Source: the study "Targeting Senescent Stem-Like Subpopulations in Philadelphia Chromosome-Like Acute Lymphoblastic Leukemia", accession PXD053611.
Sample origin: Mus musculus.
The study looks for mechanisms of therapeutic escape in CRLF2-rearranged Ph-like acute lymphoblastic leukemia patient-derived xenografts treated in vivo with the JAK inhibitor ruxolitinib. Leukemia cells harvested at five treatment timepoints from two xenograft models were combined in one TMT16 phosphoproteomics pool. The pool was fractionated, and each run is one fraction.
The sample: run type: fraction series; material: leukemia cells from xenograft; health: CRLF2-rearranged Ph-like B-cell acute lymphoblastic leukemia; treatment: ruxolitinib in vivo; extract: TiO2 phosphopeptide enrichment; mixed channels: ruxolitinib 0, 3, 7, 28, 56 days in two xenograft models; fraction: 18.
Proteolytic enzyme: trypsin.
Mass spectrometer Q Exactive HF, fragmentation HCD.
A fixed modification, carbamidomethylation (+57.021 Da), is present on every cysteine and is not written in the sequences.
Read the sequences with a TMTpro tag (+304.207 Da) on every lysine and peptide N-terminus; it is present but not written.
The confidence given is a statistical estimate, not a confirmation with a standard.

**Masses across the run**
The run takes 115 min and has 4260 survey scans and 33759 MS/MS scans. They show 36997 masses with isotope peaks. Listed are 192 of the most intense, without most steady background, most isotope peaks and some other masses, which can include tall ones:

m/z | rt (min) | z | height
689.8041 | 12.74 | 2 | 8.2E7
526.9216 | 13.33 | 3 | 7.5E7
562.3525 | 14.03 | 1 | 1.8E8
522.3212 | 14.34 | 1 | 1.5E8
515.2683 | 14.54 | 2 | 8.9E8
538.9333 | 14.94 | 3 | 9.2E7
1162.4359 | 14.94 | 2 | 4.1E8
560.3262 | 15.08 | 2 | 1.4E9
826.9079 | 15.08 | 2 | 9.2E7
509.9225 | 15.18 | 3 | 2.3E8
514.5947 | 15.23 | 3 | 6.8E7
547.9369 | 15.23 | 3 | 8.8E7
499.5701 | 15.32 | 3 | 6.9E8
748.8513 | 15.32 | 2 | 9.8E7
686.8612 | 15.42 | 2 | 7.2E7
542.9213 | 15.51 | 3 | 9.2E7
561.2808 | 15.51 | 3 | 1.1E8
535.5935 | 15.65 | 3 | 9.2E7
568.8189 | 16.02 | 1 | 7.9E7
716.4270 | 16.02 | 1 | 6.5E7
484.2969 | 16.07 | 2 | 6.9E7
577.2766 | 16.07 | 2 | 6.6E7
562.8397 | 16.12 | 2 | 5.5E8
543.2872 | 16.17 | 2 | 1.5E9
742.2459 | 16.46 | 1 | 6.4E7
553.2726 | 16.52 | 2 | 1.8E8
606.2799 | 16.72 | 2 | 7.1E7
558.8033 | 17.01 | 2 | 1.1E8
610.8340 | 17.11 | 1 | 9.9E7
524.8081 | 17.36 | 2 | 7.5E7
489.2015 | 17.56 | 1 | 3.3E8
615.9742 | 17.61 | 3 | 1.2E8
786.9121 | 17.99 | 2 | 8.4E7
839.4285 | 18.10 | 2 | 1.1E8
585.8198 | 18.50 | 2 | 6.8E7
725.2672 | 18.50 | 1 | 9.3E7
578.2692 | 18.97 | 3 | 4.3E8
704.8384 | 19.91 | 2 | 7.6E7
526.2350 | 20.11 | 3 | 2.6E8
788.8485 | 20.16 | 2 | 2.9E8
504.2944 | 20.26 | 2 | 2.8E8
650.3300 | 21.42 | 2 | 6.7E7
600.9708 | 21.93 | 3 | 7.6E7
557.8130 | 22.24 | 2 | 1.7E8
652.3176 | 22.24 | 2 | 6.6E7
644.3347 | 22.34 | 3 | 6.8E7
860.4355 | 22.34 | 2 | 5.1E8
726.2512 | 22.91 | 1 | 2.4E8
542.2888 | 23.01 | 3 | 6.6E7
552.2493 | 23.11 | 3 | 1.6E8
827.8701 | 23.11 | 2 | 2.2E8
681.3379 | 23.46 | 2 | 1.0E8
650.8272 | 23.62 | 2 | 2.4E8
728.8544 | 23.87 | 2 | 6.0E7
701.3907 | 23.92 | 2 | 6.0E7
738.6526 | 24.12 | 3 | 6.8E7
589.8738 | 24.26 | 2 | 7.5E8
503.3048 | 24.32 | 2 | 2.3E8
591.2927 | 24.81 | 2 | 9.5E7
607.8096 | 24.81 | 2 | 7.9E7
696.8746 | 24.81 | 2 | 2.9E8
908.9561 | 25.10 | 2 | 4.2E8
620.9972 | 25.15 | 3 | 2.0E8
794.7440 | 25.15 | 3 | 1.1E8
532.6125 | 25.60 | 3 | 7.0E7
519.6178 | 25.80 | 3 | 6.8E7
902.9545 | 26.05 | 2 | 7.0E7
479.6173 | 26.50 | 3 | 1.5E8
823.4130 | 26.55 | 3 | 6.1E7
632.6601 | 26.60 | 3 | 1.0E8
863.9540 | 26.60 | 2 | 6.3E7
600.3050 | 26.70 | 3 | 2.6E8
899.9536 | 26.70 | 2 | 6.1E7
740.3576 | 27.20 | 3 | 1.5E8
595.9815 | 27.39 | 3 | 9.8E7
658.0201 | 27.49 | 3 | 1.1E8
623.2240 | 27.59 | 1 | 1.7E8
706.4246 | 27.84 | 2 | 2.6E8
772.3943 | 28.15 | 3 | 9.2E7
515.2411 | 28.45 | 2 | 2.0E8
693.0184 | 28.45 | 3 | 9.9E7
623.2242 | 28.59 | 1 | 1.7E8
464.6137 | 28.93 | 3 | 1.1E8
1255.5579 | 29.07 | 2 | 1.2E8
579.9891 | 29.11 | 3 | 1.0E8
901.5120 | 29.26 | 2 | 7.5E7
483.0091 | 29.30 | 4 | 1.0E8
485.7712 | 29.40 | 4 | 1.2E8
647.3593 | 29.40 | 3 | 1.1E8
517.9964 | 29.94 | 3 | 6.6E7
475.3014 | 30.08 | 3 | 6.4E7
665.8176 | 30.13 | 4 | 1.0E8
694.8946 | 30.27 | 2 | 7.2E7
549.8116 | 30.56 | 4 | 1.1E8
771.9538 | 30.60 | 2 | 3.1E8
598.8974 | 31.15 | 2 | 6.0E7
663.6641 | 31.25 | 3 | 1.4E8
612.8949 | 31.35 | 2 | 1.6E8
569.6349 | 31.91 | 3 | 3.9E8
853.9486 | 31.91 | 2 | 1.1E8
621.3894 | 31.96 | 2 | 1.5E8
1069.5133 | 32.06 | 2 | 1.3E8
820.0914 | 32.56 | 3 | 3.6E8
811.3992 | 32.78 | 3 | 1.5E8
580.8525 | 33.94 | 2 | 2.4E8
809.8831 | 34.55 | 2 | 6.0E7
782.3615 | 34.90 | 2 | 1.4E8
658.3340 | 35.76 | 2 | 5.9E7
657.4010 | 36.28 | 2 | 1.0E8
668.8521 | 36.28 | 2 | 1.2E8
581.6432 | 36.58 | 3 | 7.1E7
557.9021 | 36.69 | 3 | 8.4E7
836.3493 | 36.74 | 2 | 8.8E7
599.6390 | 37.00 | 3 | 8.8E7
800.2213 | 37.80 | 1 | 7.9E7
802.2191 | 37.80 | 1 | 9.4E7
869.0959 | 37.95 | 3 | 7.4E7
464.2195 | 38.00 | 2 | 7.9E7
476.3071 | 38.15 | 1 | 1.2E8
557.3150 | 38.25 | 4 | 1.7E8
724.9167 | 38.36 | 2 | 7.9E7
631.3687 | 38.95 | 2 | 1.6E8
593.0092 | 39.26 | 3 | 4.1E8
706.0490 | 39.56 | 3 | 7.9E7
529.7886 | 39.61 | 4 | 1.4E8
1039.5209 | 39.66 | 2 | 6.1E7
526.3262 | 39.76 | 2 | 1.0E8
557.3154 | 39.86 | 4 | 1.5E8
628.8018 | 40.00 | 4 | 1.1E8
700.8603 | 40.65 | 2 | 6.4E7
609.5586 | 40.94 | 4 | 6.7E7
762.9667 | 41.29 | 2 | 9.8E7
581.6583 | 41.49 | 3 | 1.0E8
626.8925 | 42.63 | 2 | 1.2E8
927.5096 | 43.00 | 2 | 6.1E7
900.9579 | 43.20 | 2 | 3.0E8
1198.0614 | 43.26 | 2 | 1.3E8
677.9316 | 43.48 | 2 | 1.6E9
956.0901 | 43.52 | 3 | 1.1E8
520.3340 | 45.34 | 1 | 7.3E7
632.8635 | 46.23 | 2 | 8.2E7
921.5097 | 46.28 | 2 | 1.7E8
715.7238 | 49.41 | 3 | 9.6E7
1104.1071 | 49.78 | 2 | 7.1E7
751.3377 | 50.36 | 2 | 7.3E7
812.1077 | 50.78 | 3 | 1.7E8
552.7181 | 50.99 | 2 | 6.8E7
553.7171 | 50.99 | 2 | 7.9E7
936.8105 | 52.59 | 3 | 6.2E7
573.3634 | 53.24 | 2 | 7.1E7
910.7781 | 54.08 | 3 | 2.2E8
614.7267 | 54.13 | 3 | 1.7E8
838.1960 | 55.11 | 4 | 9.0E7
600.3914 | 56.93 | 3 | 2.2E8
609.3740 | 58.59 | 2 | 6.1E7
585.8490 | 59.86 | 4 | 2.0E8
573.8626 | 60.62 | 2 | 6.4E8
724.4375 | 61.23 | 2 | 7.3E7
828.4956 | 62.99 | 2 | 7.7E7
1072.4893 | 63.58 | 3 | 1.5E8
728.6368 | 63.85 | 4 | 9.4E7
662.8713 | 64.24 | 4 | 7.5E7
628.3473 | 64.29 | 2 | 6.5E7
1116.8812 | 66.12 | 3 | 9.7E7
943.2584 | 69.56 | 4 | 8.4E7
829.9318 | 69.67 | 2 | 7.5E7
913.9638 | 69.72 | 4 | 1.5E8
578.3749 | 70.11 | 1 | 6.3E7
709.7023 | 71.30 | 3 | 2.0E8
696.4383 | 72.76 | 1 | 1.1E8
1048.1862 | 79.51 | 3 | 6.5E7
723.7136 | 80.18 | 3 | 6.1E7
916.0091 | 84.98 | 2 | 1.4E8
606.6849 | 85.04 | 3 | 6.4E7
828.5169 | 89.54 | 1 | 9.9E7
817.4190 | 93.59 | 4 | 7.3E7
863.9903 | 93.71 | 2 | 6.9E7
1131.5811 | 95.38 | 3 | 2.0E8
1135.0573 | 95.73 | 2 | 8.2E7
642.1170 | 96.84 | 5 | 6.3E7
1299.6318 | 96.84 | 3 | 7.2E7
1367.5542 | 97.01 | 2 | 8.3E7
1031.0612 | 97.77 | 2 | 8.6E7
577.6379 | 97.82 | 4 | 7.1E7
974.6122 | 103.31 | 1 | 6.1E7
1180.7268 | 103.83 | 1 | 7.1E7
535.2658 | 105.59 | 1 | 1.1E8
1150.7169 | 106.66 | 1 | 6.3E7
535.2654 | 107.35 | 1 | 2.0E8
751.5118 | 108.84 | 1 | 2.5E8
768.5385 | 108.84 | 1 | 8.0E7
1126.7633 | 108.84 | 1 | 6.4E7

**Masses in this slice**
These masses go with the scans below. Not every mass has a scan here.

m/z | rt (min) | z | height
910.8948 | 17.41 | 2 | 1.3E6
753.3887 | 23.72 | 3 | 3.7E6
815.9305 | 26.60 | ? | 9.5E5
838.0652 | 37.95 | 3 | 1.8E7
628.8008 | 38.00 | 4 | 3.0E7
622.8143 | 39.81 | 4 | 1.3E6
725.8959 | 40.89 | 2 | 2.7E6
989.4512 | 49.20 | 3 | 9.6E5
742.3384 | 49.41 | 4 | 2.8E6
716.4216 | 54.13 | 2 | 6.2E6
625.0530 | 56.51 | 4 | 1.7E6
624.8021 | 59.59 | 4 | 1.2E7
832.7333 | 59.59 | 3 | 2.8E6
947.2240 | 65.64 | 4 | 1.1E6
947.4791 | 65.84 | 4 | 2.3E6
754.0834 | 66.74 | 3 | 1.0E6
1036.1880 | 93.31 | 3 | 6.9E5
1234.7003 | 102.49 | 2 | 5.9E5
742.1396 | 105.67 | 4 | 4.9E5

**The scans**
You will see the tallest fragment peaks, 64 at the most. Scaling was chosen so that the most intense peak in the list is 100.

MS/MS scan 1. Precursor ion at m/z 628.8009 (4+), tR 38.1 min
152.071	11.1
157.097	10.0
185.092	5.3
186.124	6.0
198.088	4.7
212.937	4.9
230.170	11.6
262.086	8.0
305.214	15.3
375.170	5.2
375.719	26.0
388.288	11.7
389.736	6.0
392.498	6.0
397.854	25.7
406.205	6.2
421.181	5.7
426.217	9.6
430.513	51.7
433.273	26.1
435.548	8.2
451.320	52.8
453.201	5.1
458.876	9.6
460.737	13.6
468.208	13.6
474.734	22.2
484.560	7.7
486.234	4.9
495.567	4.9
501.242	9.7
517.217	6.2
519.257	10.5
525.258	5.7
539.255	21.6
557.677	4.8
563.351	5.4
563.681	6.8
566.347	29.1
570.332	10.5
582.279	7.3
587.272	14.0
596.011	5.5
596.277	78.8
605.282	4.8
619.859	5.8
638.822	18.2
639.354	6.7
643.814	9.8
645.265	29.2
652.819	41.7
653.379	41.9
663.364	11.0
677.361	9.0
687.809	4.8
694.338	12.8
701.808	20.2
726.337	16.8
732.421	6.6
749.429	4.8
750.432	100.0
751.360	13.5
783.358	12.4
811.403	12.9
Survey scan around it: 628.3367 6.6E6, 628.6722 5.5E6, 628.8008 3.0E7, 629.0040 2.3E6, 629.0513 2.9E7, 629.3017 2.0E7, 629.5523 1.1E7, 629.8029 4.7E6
Ranked matches: {"QHS(+79.97)GDHENLM(+15.99)NVPSDK": "very strong"}
Annotation:
157.097: int PS-CO
185.092: int PS
262.086: int M(+15.99)N
305.214: cleaved tag
375.170: int NLM(+15.99)
375.719: y4^2+
392.498: b7^3+
406.205: b5-H3PO4^2+
430.513: b8^3+
433.273: b1
451.320: y1
468.208: b9^3+
474.734: b6-H3PO4^2+
517.217: b10^3+
539.255: b7-H3PO4^2+
566.347: y2
570.332: b2
596.277: b8-H3PO4^2+
639.354: b3-H3PO4
645.265: b8^2+
652.819: b9-H3PO4^2+
653.379: y3
701.808: b9^2+
726.337: b10-H3PO4^2+
732.421: y4-H2O
750.432: y4
783.358: b11-H3PO4^2+
811.403: b5-H3PO4

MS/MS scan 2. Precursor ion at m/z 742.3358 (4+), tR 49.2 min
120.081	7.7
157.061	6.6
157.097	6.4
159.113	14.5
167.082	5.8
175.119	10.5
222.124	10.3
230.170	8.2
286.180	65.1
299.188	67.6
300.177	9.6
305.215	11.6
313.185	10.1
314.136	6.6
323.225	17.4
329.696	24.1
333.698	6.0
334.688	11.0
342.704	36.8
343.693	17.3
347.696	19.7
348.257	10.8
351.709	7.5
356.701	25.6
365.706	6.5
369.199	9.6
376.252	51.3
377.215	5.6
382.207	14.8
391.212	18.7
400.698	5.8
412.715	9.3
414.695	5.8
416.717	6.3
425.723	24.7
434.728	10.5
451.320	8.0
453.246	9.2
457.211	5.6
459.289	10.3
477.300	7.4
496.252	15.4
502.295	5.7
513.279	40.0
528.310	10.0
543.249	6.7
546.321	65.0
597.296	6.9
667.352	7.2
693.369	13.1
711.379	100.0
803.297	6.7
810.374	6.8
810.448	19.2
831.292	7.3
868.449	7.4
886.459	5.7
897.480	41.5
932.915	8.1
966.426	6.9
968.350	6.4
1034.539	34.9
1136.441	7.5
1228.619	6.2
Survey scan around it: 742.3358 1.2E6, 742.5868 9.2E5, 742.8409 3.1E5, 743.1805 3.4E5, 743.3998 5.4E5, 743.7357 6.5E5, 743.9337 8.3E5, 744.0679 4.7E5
Ranked matches: {"ATS(+79.97)PSSSVSGDFDDGHHSVPTPGPSR via the M+1 peak": "strong"}
Annotation:
120.081: imm. F
175.119: y1
305.215: cleaved tag
348.257: a1
376.252: b1
459.289: b2-H2O
477.300: b2
496.252: y5-NH3
513.279: y5
546.321: b3-H3PO4
597.296: y6-NH3
693.369: y7-H2O
711.379: y7
810.374: b5-H2O
810.448: y8
897.480: y9
932.915: y18^2+
1034.539: y10
1228.619: y12

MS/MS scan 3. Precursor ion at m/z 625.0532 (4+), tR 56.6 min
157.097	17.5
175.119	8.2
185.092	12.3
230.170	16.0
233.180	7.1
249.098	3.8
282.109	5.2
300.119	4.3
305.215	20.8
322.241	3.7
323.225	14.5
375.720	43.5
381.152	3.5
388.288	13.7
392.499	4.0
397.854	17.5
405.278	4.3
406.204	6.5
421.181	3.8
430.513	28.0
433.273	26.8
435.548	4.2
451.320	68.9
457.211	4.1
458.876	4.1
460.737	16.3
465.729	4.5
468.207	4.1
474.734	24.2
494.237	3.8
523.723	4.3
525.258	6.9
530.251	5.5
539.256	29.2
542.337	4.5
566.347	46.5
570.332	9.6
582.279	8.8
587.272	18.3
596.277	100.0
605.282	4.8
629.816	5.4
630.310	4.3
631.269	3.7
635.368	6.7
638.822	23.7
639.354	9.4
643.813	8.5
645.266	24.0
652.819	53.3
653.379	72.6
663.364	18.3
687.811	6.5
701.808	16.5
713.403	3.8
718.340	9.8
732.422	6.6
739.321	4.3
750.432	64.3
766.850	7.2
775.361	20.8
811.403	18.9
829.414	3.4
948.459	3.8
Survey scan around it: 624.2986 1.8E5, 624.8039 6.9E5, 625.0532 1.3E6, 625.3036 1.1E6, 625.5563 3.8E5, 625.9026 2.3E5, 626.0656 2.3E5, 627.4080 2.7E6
Ranked matches: {"QHS(+79.97)GDHENLMNVPSDK via the M+1 peak": "very strong"}
Annotation:
157.097: int PS-CO
185.092: int PS
282.109: int PSD-H2O
300.119: int PSD
305.215: cleaved tag
375.720: y4^2+
381.152: int HEN
392.499: b7^3+
405.278: a1
406.204: b5-H3PO4^2+
430.513: b8^3+
433.273: b1
451.320: y1
468.207: b9^3+
474.734: b6-H3PO4^2+
494.237: int HENL
523.723: b6^2+
539.256: b7-H3PO4^2+
542.337: a2
566.347: y2
570.332: b2
596.277: b8-H3PO4^2+
635.368: y3-H2O
639.354: b3-H3PO4
645.266: b8^2+
652.819: b9-H3PO4^2+
653.379: y3
701.808: b9^2+
718.340: b10-H3PO4^2+
732.422: y4-H2O
750.432: y4
775.361: b11-H3PO4^2+
811.403: b5-H3PO4
948.459: b6-H3PO4

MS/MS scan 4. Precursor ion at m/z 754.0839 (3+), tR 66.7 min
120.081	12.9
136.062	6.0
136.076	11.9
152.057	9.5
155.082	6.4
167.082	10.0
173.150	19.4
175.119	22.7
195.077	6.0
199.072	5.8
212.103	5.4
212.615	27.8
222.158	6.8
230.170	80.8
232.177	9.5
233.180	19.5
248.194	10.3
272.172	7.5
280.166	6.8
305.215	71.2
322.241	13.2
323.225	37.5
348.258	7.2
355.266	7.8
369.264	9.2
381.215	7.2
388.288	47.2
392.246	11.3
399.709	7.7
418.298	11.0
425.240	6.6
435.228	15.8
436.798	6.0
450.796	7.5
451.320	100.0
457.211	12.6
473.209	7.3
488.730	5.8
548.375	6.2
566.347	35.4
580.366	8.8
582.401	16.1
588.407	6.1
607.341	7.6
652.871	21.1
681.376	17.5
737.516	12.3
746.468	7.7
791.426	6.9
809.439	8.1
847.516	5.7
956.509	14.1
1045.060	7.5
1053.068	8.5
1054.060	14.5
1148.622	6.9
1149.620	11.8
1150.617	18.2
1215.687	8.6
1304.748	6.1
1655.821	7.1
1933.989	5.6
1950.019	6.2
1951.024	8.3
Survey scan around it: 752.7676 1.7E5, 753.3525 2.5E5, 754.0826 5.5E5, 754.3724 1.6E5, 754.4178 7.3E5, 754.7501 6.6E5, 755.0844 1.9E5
Ranked matches: {"KYTTSDFQDDK": "very strong"}
Annotation:
120.081: imm. F
136.076: imm. Y
305.215: cleaved tag
369.264: b1^2+
450.796: b2^2+
451.320: y1
566.347: y2
652.871: b6^2+
681.376: y3
737.516: b1
791.426: y4-H2O
809.439: y4
956.509: y5
1304.748: b6

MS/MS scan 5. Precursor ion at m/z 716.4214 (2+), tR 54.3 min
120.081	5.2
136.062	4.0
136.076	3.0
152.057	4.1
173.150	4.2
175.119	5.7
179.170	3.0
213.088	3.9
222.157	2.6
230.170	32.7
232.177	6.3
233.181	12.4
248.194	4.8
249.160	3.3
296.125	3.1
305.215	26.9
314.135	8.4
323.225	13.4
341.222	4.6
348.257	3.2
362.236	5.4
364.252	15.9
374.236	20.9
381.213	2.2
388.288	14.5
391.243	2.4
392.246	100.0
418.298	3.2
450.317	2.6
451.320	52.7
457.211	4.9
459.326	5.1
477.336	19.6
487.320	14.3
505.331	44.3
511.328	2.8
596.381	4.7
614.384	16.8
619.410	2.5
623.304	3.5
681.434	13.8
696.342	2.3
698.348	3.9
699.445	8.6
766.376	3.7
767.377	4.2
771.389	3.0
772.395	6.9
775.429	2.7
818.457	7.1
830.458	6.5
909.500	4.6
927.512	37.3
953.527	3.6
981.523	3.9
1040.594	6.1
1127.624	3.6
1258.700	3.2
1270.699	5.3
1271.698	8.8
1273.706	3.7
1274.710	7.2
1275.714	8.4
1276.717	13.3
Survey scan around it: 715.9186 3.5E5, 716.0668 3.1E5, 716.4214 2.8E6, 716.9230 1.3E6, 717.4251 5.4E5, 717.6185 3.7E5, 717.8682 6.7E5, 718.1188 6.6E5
Ranked matches: {"SLPDTYK": "strong"}
Annotation:
136.076: imm. Y
213.088: int PD
296.125: int PDT-H2O
305.215: cleaved tag
314.135: int PDT
364.252: a1
392.246: b1
451.320: y1
477.336: a2
487.320: b2-H2O
505.331: b2
614.384: y2
818.457: b5
830.458: y4
909.500: y5-H2O
927.512: y5
953.527: a6
981.523: b6
1040.594: y6

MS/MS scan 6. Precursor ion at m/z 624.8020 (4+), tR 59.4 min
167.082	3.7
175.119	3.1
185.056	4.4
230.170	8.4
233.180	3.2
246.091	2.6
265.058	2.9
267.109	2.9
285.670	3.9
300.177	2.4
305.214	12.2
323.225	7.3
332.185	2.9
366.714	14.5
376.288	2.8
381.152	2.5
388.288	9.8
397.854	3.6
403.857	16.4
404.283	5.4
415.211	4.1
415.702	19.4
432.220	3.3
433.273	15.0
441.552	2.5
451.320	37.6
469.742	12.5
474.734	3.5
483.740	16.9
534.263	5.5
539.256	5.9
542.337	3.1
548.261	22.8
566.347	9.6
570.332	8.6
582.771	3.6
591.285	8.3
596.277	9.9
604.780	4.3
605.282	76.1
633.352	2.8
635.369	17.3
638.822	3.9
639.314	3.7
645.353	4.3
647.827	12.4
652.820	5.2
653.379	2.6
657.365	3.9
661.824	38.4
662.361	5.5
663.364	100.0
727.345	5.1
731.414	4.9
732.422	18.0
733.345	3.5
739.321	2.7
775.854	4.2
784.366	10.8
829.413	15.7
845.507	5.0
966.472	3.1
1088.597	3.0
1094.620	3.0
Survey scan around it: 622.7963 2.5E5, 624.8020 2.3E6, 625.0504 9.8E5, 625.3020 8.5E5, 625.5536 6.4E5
Relative to scan 1, the neutral mass is about 16.00 Da lighter. Recurring here: that scan's b1, b2, y1 and y2.
Ranked matches: {"QHSGDHENLMNVPS(+79.97)DK": "very strong"}
Annotation:
246.091: int MN
265.058: int PS(+79.97)
267.109: int HE
285.670: b2^2+
305.214: cleaved tag
366.714: y4-H3PO4^2+
381.152: int HEN
403.857: b8^3+
415.211: b5^2+
415.702: y4^2+
433.273: b1
441.552: b9^3+
451.320: y1
474.734: b6-H2O^2+
483.740: b6^2+
539.256: b7-H2O^2+
542.337: a2
548.261: b7^2+
566.347: y2
570.332: b2
596.277: b8-H2O^2+
605.282: b8^2+
635.369: y3-H3PO4
652.820: b9-H2O^2+
657.365: b3
661.824: b9^2+
727.345: b10^2+
732.422: y4-H3PO4
733.345: y3
775.854: b11-NH3^2+
784.366: b11^2+
829.413: b5
966.472: b6

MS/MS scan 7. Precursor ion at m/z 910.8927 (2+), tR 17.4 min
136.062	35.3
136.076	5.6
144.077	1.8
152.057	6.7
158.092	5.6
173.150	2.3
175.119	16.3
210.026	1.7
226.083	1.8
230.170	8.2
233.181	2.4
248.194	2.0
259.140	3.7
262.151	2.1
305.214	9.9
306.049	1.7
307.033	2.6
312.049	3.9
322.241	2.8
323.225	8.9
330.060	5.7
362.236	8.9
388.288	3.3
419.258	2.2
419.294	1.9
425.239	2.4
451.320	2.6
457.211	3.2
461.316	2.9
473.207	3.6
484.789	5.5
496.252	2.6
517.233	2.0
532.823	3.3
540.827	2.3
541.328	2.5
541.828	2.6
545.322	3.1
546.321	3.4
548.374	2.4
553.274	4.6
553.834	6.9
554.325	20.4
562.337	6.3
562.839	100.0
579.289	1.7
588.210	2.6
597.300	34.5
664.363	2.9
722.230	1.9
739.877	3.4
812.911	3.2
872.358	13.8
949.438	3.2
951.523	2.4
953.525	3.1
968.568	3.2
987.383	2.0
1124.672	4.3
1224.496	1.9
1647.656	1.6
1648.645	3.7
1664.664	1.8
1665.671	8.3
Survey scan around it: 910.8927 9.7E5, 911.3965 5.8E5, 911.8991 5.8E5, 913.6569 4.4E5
Ranked matches: {"GPSCQDCDTGYTR": "moderate"}
Annotation:
136.076: imm. Y
158.092: y1-NH3
175.119: y1
259.140: y2-NH3
305.214: cleaved tag
362.236: b1
496.252: y4
546.321: b3
579.289: y5-H2O
588.210: int PSCQD
597.300: y5
872.358: y7
949.438: b6
987.383: y8
1224.496: b8

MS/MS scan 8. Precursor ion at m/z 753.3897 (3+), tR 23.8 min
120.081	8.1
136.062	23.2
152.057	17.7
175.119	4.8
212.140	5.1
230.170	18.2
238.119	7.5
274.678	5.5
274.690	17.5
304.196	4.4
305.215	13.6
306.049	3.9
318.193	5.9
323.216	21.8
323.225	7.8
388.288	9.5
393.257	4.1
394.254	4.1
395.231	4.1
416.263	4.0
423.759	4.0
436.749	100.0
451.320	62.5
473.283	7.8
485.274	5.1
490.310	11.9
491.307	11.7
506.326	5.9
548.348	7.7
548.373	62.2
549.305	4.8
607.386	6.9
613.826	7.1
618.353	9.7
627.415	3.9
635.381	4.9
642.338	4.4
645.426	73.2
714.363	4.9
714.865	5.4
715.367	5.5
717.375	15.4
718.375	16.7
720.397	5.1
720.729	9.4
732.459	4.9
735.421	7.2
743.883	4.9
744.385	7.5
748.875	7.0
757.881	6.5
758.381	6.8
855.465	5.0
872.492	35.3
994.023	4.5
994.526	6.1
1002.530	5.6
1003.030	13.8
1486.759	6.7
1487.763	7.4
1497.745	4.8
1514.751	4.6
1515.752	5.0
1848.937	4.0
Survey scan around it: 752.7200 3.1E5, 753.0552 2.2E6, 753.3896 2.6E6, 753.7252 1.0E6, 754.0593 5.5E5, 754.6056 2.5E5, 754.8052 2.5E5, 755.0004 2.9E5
Ranked matches: {"SRSPGT(+79.97)PAGEGSGSPPK via the M+1 peak": "strong"}
Annotation:
274.678: b2^2+
274.690: y2^2+
305.215: cleaved tag
318.193: b3^2+
323.216: y3^2+
395.231: b5^2+
436.749: b6-H3PO4^2+
451.320: y1
485.274: b7-H3PO4^2+
548.348: b2
548.373: y2
549.305: b9-H3PO4^2+
607.386: a3
613.826: b10-H3PO4^2+
618.353: b3-NH3
627.415: y3-H2O
635.381: b3
642.338: b11-H3PO4^2+
645.426: y3
714.363: b13-H3PO4^2+
714.865: b13-H3PO4^2+ isotope
715.367: b13-H3PO4^2+ 2nd isotope
720.397: precursor-H3PO4^3+
720.729: precursor-H3PO4^3+ isotope
732.459: y4
757.881: b14-H3PO4^2+
758.381: b14-H3PO4^2+ isotope
872.492: b6-H3PO4
1514.751: b14-H3PO4
1515.752: b14-H3PO4 isotope

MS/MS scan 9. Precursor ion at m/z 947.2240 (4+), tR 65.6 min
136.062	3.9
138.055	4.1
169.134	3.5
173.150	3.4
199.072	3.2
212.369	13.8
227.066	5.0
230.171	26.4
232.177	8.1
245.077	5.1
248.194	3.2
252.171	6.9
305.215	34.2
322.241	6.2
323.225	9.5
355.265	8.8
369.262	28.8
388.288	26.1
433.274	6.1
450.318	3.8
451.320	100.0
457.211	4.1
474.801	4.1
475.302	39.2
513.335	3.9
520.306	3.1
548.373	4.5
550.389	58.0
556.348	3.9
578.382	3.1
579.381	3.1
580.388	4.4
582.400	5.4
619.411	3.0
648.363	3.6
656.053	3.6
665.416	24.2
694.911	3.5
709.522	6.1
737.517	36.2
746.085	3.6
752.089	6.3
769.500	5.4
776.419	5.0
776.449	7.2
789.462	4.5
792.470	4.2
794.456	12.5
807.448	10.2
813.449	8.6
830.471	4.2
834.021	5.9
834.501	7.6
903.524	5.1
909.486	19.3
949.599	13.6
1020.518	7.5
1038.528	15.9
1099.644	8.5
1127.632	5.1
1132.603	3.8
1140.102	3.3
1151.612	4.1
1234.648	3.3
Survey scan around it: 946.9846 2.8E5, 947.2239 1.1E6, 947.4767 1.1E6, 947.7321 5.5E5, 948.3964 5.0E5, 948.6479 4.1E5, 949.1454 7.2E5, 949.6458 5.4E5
Ranked matches: {"KPDGVKESTES(+79.97)SNTT(+79.97)IEDEDVK via the M+1 peak": "very weak", "KPDGVKESTES(+79.97)SN(+0.98)T(+79.97)TIEDEDVK": "very weak", "KPDGVKESTESS(+79.97)NTT(+79.97)IEDEDVK via the M+1 peak": "very weak", "KPDGVKES(+79.97)TESSNTT(+79.97)IEDEDVK via the M+1 peak": "very weak"}
Annotation, taking the likeliest candidate:
227.066: int ED-H2O
245.077: int ED
305.215: cleaved tag
369.262: b1^2+
451.320: y1
475.302: b3^2+
513.335: b6^3+
550.389: y2
556.348: b7^3+
665.416: y3
709.522: a1
737.517: b1
769.500: b6^2+
776.449: y4-H2O
794.456: y4
834.021: b7^2+
909.486: y5
949.599: b3
1020.518: y6-H2O
1038.528: y6
1127.632: b13-H3PO4^2+
1151.612: y7
1234.648: y8-H3PO4

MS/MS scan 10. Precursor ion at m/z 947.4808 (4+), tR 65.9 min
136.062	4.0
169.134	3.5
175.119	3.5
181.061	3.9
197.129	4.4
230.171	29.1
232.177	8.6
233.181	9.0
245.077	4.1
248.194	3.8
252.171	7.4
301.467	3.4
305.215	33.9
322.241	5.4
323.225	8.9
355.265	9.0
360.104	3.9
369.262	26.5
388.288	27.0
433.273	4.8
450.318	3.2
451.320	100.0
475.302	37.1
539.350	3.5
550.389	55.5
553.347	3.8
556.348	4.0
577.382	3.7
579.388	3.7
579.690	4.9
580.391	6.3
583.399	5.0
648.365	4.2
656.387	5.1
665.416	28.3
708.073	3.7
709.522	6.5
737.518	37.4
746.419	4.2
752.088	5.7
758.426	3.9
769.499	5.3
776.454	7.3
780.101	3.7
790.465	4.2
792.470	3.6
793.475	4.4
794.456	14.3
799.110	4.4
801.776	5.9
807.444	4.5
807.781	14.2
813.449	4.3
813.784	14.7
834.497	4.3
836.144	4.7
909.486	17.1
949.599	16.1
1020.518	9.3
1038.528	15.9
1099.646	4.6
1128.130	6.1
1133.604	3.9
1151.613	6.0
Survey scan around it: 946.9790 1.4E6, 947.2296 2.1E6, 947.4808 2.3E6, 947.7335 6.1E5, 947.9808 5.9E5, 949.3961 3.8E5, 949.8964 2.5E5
Ranked matches: {"KPDGVKES(+79.97)TES(+79.97)SNTTIEDEDVK via the M+2 peak": "very weak", "KPDGVKES(+79.97)TESS(+79.97)NTTIEDEDVK via the M+2 peak": "very weak", "KPDGVKESTES(+79.97)S(+79.97)NTTIEDEDVK via the M+2 peak": "very weak", "KPDGVKES(+79.97)T(+79.97)ESSNTTIEDEDVK via the M+2 peak": "very weak"}
Annotation, taking the likeliest candidate:
245.077: int ED
305.215: cleaved tag
360.104: int DED
369.262: b1^2+
451.320: y1
475.302: b3^2+
550.389: y2
553.347: b5^2+
556.348: b7^3+
665.416: y3
709.522: a1
737.518: b1
769.499: b6^2+
776.454: y4-H2O
794.456: y4
909.486: y5
949.599: b3
1020.518: y6-H2O
1038.528: y6
1133.604: y7-H2O
1151.613: y7

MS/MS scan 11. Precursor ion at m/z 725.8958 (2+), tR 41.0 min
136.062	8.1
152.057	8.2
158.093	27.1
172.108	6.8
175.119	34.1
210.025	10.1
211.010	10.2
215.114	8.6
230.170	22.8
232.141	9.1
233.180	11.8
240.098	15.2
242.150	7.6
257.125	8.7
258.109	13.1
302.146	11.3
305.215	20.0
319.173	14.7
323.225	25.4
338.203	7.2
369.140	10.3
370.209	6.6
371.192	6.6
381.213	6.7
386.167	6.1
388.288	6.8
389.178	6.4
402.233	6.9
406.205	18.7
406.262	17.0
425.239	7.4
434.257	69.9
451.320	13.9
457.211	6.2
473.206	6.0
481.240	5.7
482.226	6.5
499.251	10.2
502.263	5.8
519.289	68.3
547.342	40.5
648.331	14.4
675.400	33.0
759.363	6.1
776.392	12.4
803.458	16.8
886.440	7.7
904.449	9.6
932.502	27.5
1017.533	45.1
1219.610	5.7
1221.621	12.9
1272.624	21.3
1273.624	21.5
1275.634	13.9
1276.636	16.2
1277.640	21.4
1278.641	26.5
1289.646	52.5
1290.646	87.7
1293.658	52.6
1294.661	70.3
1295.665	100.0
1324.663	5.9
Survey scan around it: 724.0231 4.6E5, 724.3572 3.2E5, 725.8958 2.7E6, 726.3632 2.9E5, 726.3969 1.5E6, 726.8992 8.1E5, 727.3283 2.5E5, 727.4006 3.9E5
Ranked matches: {"EIQQELSSGR": "very strong"}
Annotation:
158.093: y1-NH3
175.119: y1
215.114: y2-NH3
232.141: y2
302.146: y3-NH3
305.215: cleaved tag
319.173: y3
370.209: int IQQ
371.192: int QEL
386.167: int QQE
389.178: y4-NH3
406.205: y4
406.262: a1
434.257: b1
499.251: int IQQE
502.263: y5-NH3
519.289: y5
547.342: b2
648.331: y6
675.400: b3
759.363: y7-NH3
776.392: y7
803.458: b4
886.440: y8-H2O
904.449: y8
932.502: b5
1017.533: y9

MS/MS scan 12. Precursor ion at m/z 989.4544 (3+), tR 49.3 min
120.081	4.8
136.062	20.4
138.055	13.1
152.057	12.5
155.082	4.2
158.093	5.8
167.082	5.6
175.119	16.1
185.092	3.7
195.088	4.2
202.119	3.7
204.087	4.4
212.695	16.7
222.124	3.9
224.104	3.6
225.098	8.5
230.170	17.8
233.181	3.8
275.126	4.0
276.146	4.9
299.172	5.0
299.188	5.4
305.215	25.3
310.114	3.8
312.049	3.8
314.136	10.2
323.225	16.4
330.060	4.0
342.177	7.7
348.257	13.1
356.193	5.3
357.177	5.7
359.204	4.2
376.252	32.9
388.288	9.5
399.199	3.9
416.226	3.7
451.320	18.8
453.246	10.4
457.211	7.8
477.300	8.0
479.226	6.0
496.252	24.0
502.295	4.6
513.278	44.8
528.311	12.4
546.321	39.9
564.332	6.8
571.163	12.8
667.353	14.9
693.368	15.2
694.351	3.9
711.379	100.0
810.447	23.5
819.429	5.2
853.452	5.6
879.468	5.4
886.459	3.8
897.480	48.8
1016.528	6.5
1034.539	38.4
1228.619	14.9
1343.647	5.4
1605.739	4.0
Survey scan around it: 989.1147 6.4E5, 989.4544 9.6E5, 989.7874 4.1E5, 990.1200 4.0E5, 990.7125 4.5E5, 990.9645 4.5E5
Ranked matches: {"ATSPSS(+79.97)SVSGDFDDGHHSVPTPGPSR via the M+1 peak": "very weak", "ATSPS(+79.97)SSVSGDFDDGHHSVPTPGPSR via the M+1 peak": "very weak", "ATSPSSS(+79.97)VSGDFDDGHHSVPTPGPSR via the M+1 peak": "very weak", "ATS(+79.97)PSSSVSGDFDDGHHSVPTPGPSR via the M+1 peak": "very weak"}
Annotation, taking the likeliest candidate:
120.081: imm. F
155.082: int PG
158.093: y1-NH3
167.082: int SP-H2O
175.119: y1
185.092: int SP
195.088: int GH
225.098: int HS
275.126: int HH
305.215: cleaved tag
310.114: int DGH
342.177: y3-NH3
348.257: a1
356.193: y7^2+
359.204: y3
376.252: b1
399.199: y4-NH3
416.226: y4
477.300: b2
496.252: y5-NH3
513.278: y5
546.321: b3-H2O
564.332: b3
693.368: y7-H2O
694.351: y7-NH3
711.379: y7
810.447: y8
879.468: y9-H2O
897.480: y9
1016.528: y10-H2O
1034.539: y10
1228.619: y12
1343.647: y13
1605.739: y15

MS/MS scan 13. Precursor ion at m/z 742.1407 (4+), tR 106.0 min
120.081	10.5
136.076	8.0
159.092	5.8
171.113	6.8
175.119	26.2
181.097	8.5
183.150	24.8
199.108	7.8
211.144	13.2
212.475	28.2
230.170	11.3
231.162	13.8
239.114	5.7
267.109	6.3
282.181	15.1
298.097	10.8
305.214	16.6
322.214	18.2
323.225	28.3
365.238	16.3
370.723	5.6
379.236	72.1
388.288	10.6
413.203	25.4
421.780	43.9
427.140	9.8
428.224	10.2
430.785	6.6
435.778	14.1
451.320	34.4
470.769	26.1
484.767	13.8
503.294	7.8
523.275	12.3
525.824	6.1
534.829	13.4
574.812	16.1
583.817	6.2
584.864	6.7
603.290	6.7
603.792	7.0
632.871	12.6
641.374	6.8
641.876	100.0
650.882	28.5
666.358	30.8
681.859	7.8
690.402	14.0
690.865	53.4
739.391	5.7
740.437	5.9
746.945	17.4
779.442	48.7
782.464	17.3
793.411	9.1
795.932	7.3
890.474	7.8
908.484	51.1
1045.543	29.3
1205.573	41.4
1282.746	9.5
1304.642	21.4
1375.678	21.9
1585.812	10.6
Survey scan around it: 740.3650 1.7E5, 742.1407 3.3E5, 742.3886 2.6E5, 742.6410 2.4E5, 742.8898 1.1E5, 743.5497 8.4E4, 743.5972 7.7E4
Ranked matches: {"RLS(+79.97)NLPTVDPIAVCHELYNTIR": "very strong"}
Annotation:
136.076: imm. Y
171.113: int AV
175.119: y1
181.097: int PT-H2O
183.150: int LP-CO
199.108: int PT
211.144: int LP
231.162: b1^2+
239.114: int HE-CO
267.109: int HE
282.181: int PIA
298.097: int CH
305.214: cleaved tag
322.214: b3-H3PO4^2+
379.236: b4-H3PO4^2+
413.203: int PTVD
427.140: int CHE
428.224: b4^2+
435.778: b5-H3PO4^2+
484.767: b5^2+
503.294: y4
523.275: y8^2+
534.829: b7-H3PO4^2+
574.812: b7-H2O^2+
583.817: b7^2+
603.290: y9^2+
603.792: y9^2+ isotope
641.876: b9-H3PO4^2+
666.358: y5
681.859: b9-H2O^2+
690.402: b10-H3PO4^2+
690.865: b9^2+
739.391: b10^2+
746.945: b11-H3PO4^2+
779.442: y6
782.464: b12-H3PO4^2+
793.411: y13^2+
795.932: b11^2+
890.474: y7-H2O
908.484: y7
1045.543: y8
1205.573: y9
1282.746: b9-H3PO4
1304.642: y10
1375.678: y11
1585.812: y13

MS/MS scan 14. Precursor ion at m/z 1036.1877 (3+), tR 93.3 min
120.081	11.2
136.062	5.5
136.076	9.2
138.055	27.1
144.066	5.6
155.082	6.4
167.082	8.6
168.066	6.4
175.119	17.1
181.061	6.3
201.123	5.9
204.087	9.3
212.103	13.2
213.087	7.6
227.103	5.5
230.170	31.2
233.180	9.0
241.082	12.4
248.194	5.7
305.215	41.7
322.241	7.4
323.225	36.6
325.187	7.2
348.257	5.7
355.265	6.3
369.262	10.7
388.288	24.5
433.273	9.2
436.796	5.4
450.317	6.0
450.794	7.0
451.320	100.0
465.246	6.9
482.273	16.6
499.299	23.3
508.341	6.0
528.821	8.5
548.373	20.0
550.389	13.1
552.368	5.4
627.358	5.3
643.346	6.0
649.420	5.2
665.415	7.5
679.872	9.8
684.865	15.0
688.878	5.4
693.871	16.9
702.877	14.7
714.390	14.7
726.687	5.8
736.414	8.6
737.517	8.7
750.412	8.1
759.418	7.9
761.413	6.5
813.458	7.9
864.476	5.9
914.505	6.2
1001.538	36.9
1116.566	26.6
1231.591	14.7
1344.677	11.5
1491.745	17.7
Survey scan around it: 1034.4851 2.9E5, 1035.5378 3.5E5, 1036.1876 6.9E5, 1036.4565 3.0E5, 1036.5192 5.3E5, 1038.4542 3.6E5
Ranked matches: {"KYSS(+79.97)CSTIFLDDSTVSQPNLR": "weak", "KYS(+79.97)SCSTIFLDDSTVSQPNLR": "weak"}
Annotation, taking the likeliest candidate:
120.081: imm. F
136.076: imm. Y
175.119: y1
305.215: cleaved tag
325.187: int PNL
369.262: b1^2+
450.794: b2^2+
482.273: y4-NH3
499.299: y4
528.821: b4-H3PO4^2+
627.358: y5
702.877: b7-H3PO4^2+
714.390: y6
737.517: b1
759.418: b8-H3PO4^2+
813.458: y7
914.505: y8
1001.538: y9
1116.566: y10
1231.591: y11
1344.677: y12
1491.745: y13

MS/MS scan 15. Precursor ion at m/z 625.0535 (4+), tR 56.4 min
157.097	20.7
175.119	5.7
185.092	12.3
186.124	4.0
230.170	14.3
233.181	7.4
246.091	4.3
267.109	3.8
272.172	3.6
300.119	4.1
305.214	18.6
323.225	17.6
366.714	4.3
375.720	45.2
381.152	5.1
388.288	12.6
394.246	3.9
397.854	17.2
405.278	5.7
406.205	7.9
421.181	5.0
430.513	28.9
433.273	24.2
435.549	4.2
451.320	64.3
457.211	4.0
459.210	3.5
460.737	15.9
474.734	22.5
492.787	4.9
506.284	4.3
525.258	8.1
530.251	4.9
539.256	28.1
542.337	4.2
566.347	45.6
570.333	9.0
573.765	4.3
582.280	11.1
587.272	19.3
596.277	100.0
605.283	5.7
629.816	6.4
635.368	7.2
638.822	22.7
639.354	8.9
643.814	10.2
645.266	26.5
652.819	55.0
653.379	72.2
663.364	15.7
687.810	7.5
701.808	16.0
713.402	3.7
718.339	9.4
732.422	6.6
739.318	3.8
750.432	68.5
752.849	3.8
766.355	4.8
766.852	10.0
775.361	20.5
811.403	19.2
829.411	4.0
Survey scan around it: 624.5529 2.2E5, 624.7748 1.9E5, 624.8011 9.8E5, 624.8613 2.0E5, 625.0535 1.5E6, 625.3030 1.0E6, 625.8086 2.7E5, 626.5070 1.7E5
Ranked matches: {"QHS(+79.97)GDHENLMNVPSDK via the M+1 peak": "very strong"}
Annotation:
157.097: int PS-CO
185.092: int PS
246.091: int MN
267.109: int HE
300.119: int PSD
305.214: cleaved tag
366.714: y4-H2O^2+
375.720: y4^2+
381.152: int HEN
405.278: a1
406.205: b5-H3PO4^2+
430.513: b8^3+
433.273: b1
451.320: y1
474.734: b6-H3PO4^2+
539.256: b7-H3PO4^2+
542.337: a2
566.347: y2
570.333: b2
596.277: b8-H3PO4^2+
635.368: y3-H2O
639.354: b3-H3PO4
645.266: b8^2+
652.819: b9-H3PO4^2+
653.379: y3
701.808: b9^2+
718.339: b10-H3PO4^2+
732.422: y4-H2O
750.432: y4
775.361: b11-H3PO4^2+
811.403: b5-H3PO4

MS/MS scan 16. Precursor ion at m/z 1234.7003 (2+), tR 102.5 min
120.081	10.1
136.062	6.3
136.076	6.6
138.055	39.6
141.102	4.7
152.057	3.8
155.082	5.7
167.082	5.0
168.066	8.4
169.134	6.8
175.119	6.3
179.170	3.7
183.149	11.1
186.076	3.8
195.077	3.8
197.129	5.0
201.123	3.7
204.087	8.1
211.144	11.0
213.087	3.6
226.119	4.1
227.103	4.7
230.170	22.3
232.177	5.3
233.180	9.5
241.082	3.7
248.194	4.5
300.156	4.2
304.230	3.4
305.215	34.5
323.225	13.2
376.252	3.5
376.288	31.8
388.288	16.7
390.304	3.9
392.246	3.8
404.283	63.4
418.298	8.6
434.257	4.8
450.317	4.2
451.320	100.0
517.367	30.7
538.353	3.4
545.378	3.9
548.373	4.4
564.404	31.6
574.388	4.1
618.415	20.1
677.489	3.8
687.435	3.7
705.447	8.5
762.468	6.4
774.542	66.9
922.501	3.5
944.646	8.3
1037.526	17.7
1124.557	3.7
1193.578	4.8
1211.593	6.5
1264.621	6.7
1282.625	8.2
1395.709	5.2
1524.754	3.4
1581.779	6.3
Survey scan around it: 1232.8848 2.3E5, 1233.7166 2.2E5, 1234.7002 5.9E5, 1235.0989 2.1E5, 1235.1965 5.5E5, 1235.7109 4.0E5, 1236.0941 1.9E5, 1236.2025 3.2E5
Ranked matches: {"VLTSGCDSSALEGLPLIK": "very strong"}
Annotation:
183.149: int LP-CO
211.144: int LP
300.156: int LEG
305.215: cleaved tag
376.288: a1
404.283: b1
451.320: y1
517.367: b2
564.404: y2
618.415: b3
677.489: y3
687.435: b4-H2O
705.447: b4
762.468: b5
774.542: y4
922.501: b6
944.646: y6
1037.526: b7
1124.557: b8
1193.578: b9-H2O
1211.593: b9
1264.621: b10-H2O
1282.625: b10
1395.709: b11
1524.754: b12
1581.779: b13

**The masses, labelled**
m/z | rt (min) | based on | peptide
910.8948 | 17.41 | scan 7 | GPSCQDCDTGYTR (uncertain)
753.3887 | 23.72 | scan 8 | SRSPGT(+79.97)PAGEGSGSPPK via the M+1 peak
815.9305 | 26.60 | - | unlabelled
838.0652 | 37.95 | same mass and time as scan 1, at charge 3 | QHS(+79.97)GDHENLM(+15.99)NVPSDK
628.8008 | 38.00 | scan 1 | QHS(+79.97)GDHENLM(+15.99)NVPSDK
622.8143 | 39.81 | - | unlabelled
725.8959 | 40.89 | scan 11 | EIQQELSSGR
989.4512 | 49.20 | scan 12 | ATSPSS(+79.97)SVSGDFDDGHHSVPTPGPSR via the M+1 peak (site uncertain)
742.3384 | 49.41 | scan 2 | ATS(+79.97)PSSSVSGDFDDGHHSVPTPGPSR via the M+1 peak
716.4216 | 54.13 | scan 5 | SLPDTYK
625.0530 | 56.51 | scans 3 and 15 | QHS(+79.97)GDHENLMNVPSDK via the M+1 peak
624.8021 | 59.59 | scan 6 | QHSGDHENLMNVPS(+79.97)DK
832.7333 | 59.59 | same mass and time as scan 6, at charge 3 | QHSGDHENLMNVPS(+79.97)DK
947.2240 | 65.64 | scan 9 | KPDGVKESTES(+79.97)SNTT(+79.97)IEDEDVK via the M+1 peak (only a guess)
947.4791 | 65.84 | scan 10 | KPDGVKES(+79.97)TES(+79.97)SNTTIEDEDVK via the M+2 peak (only a guess)
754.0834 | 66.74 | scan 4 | KYTTSDFQDDK
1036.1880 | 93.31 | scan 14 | KYSS(+79.97)CSTIFLDDSTVSQPNLR (site uncertain)
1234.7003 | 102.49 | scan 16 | VLTSGCDSSALEGLPLIK
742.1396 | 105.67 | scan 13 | RLS(+79.97)NLPTVDPIAVCHELYNTIR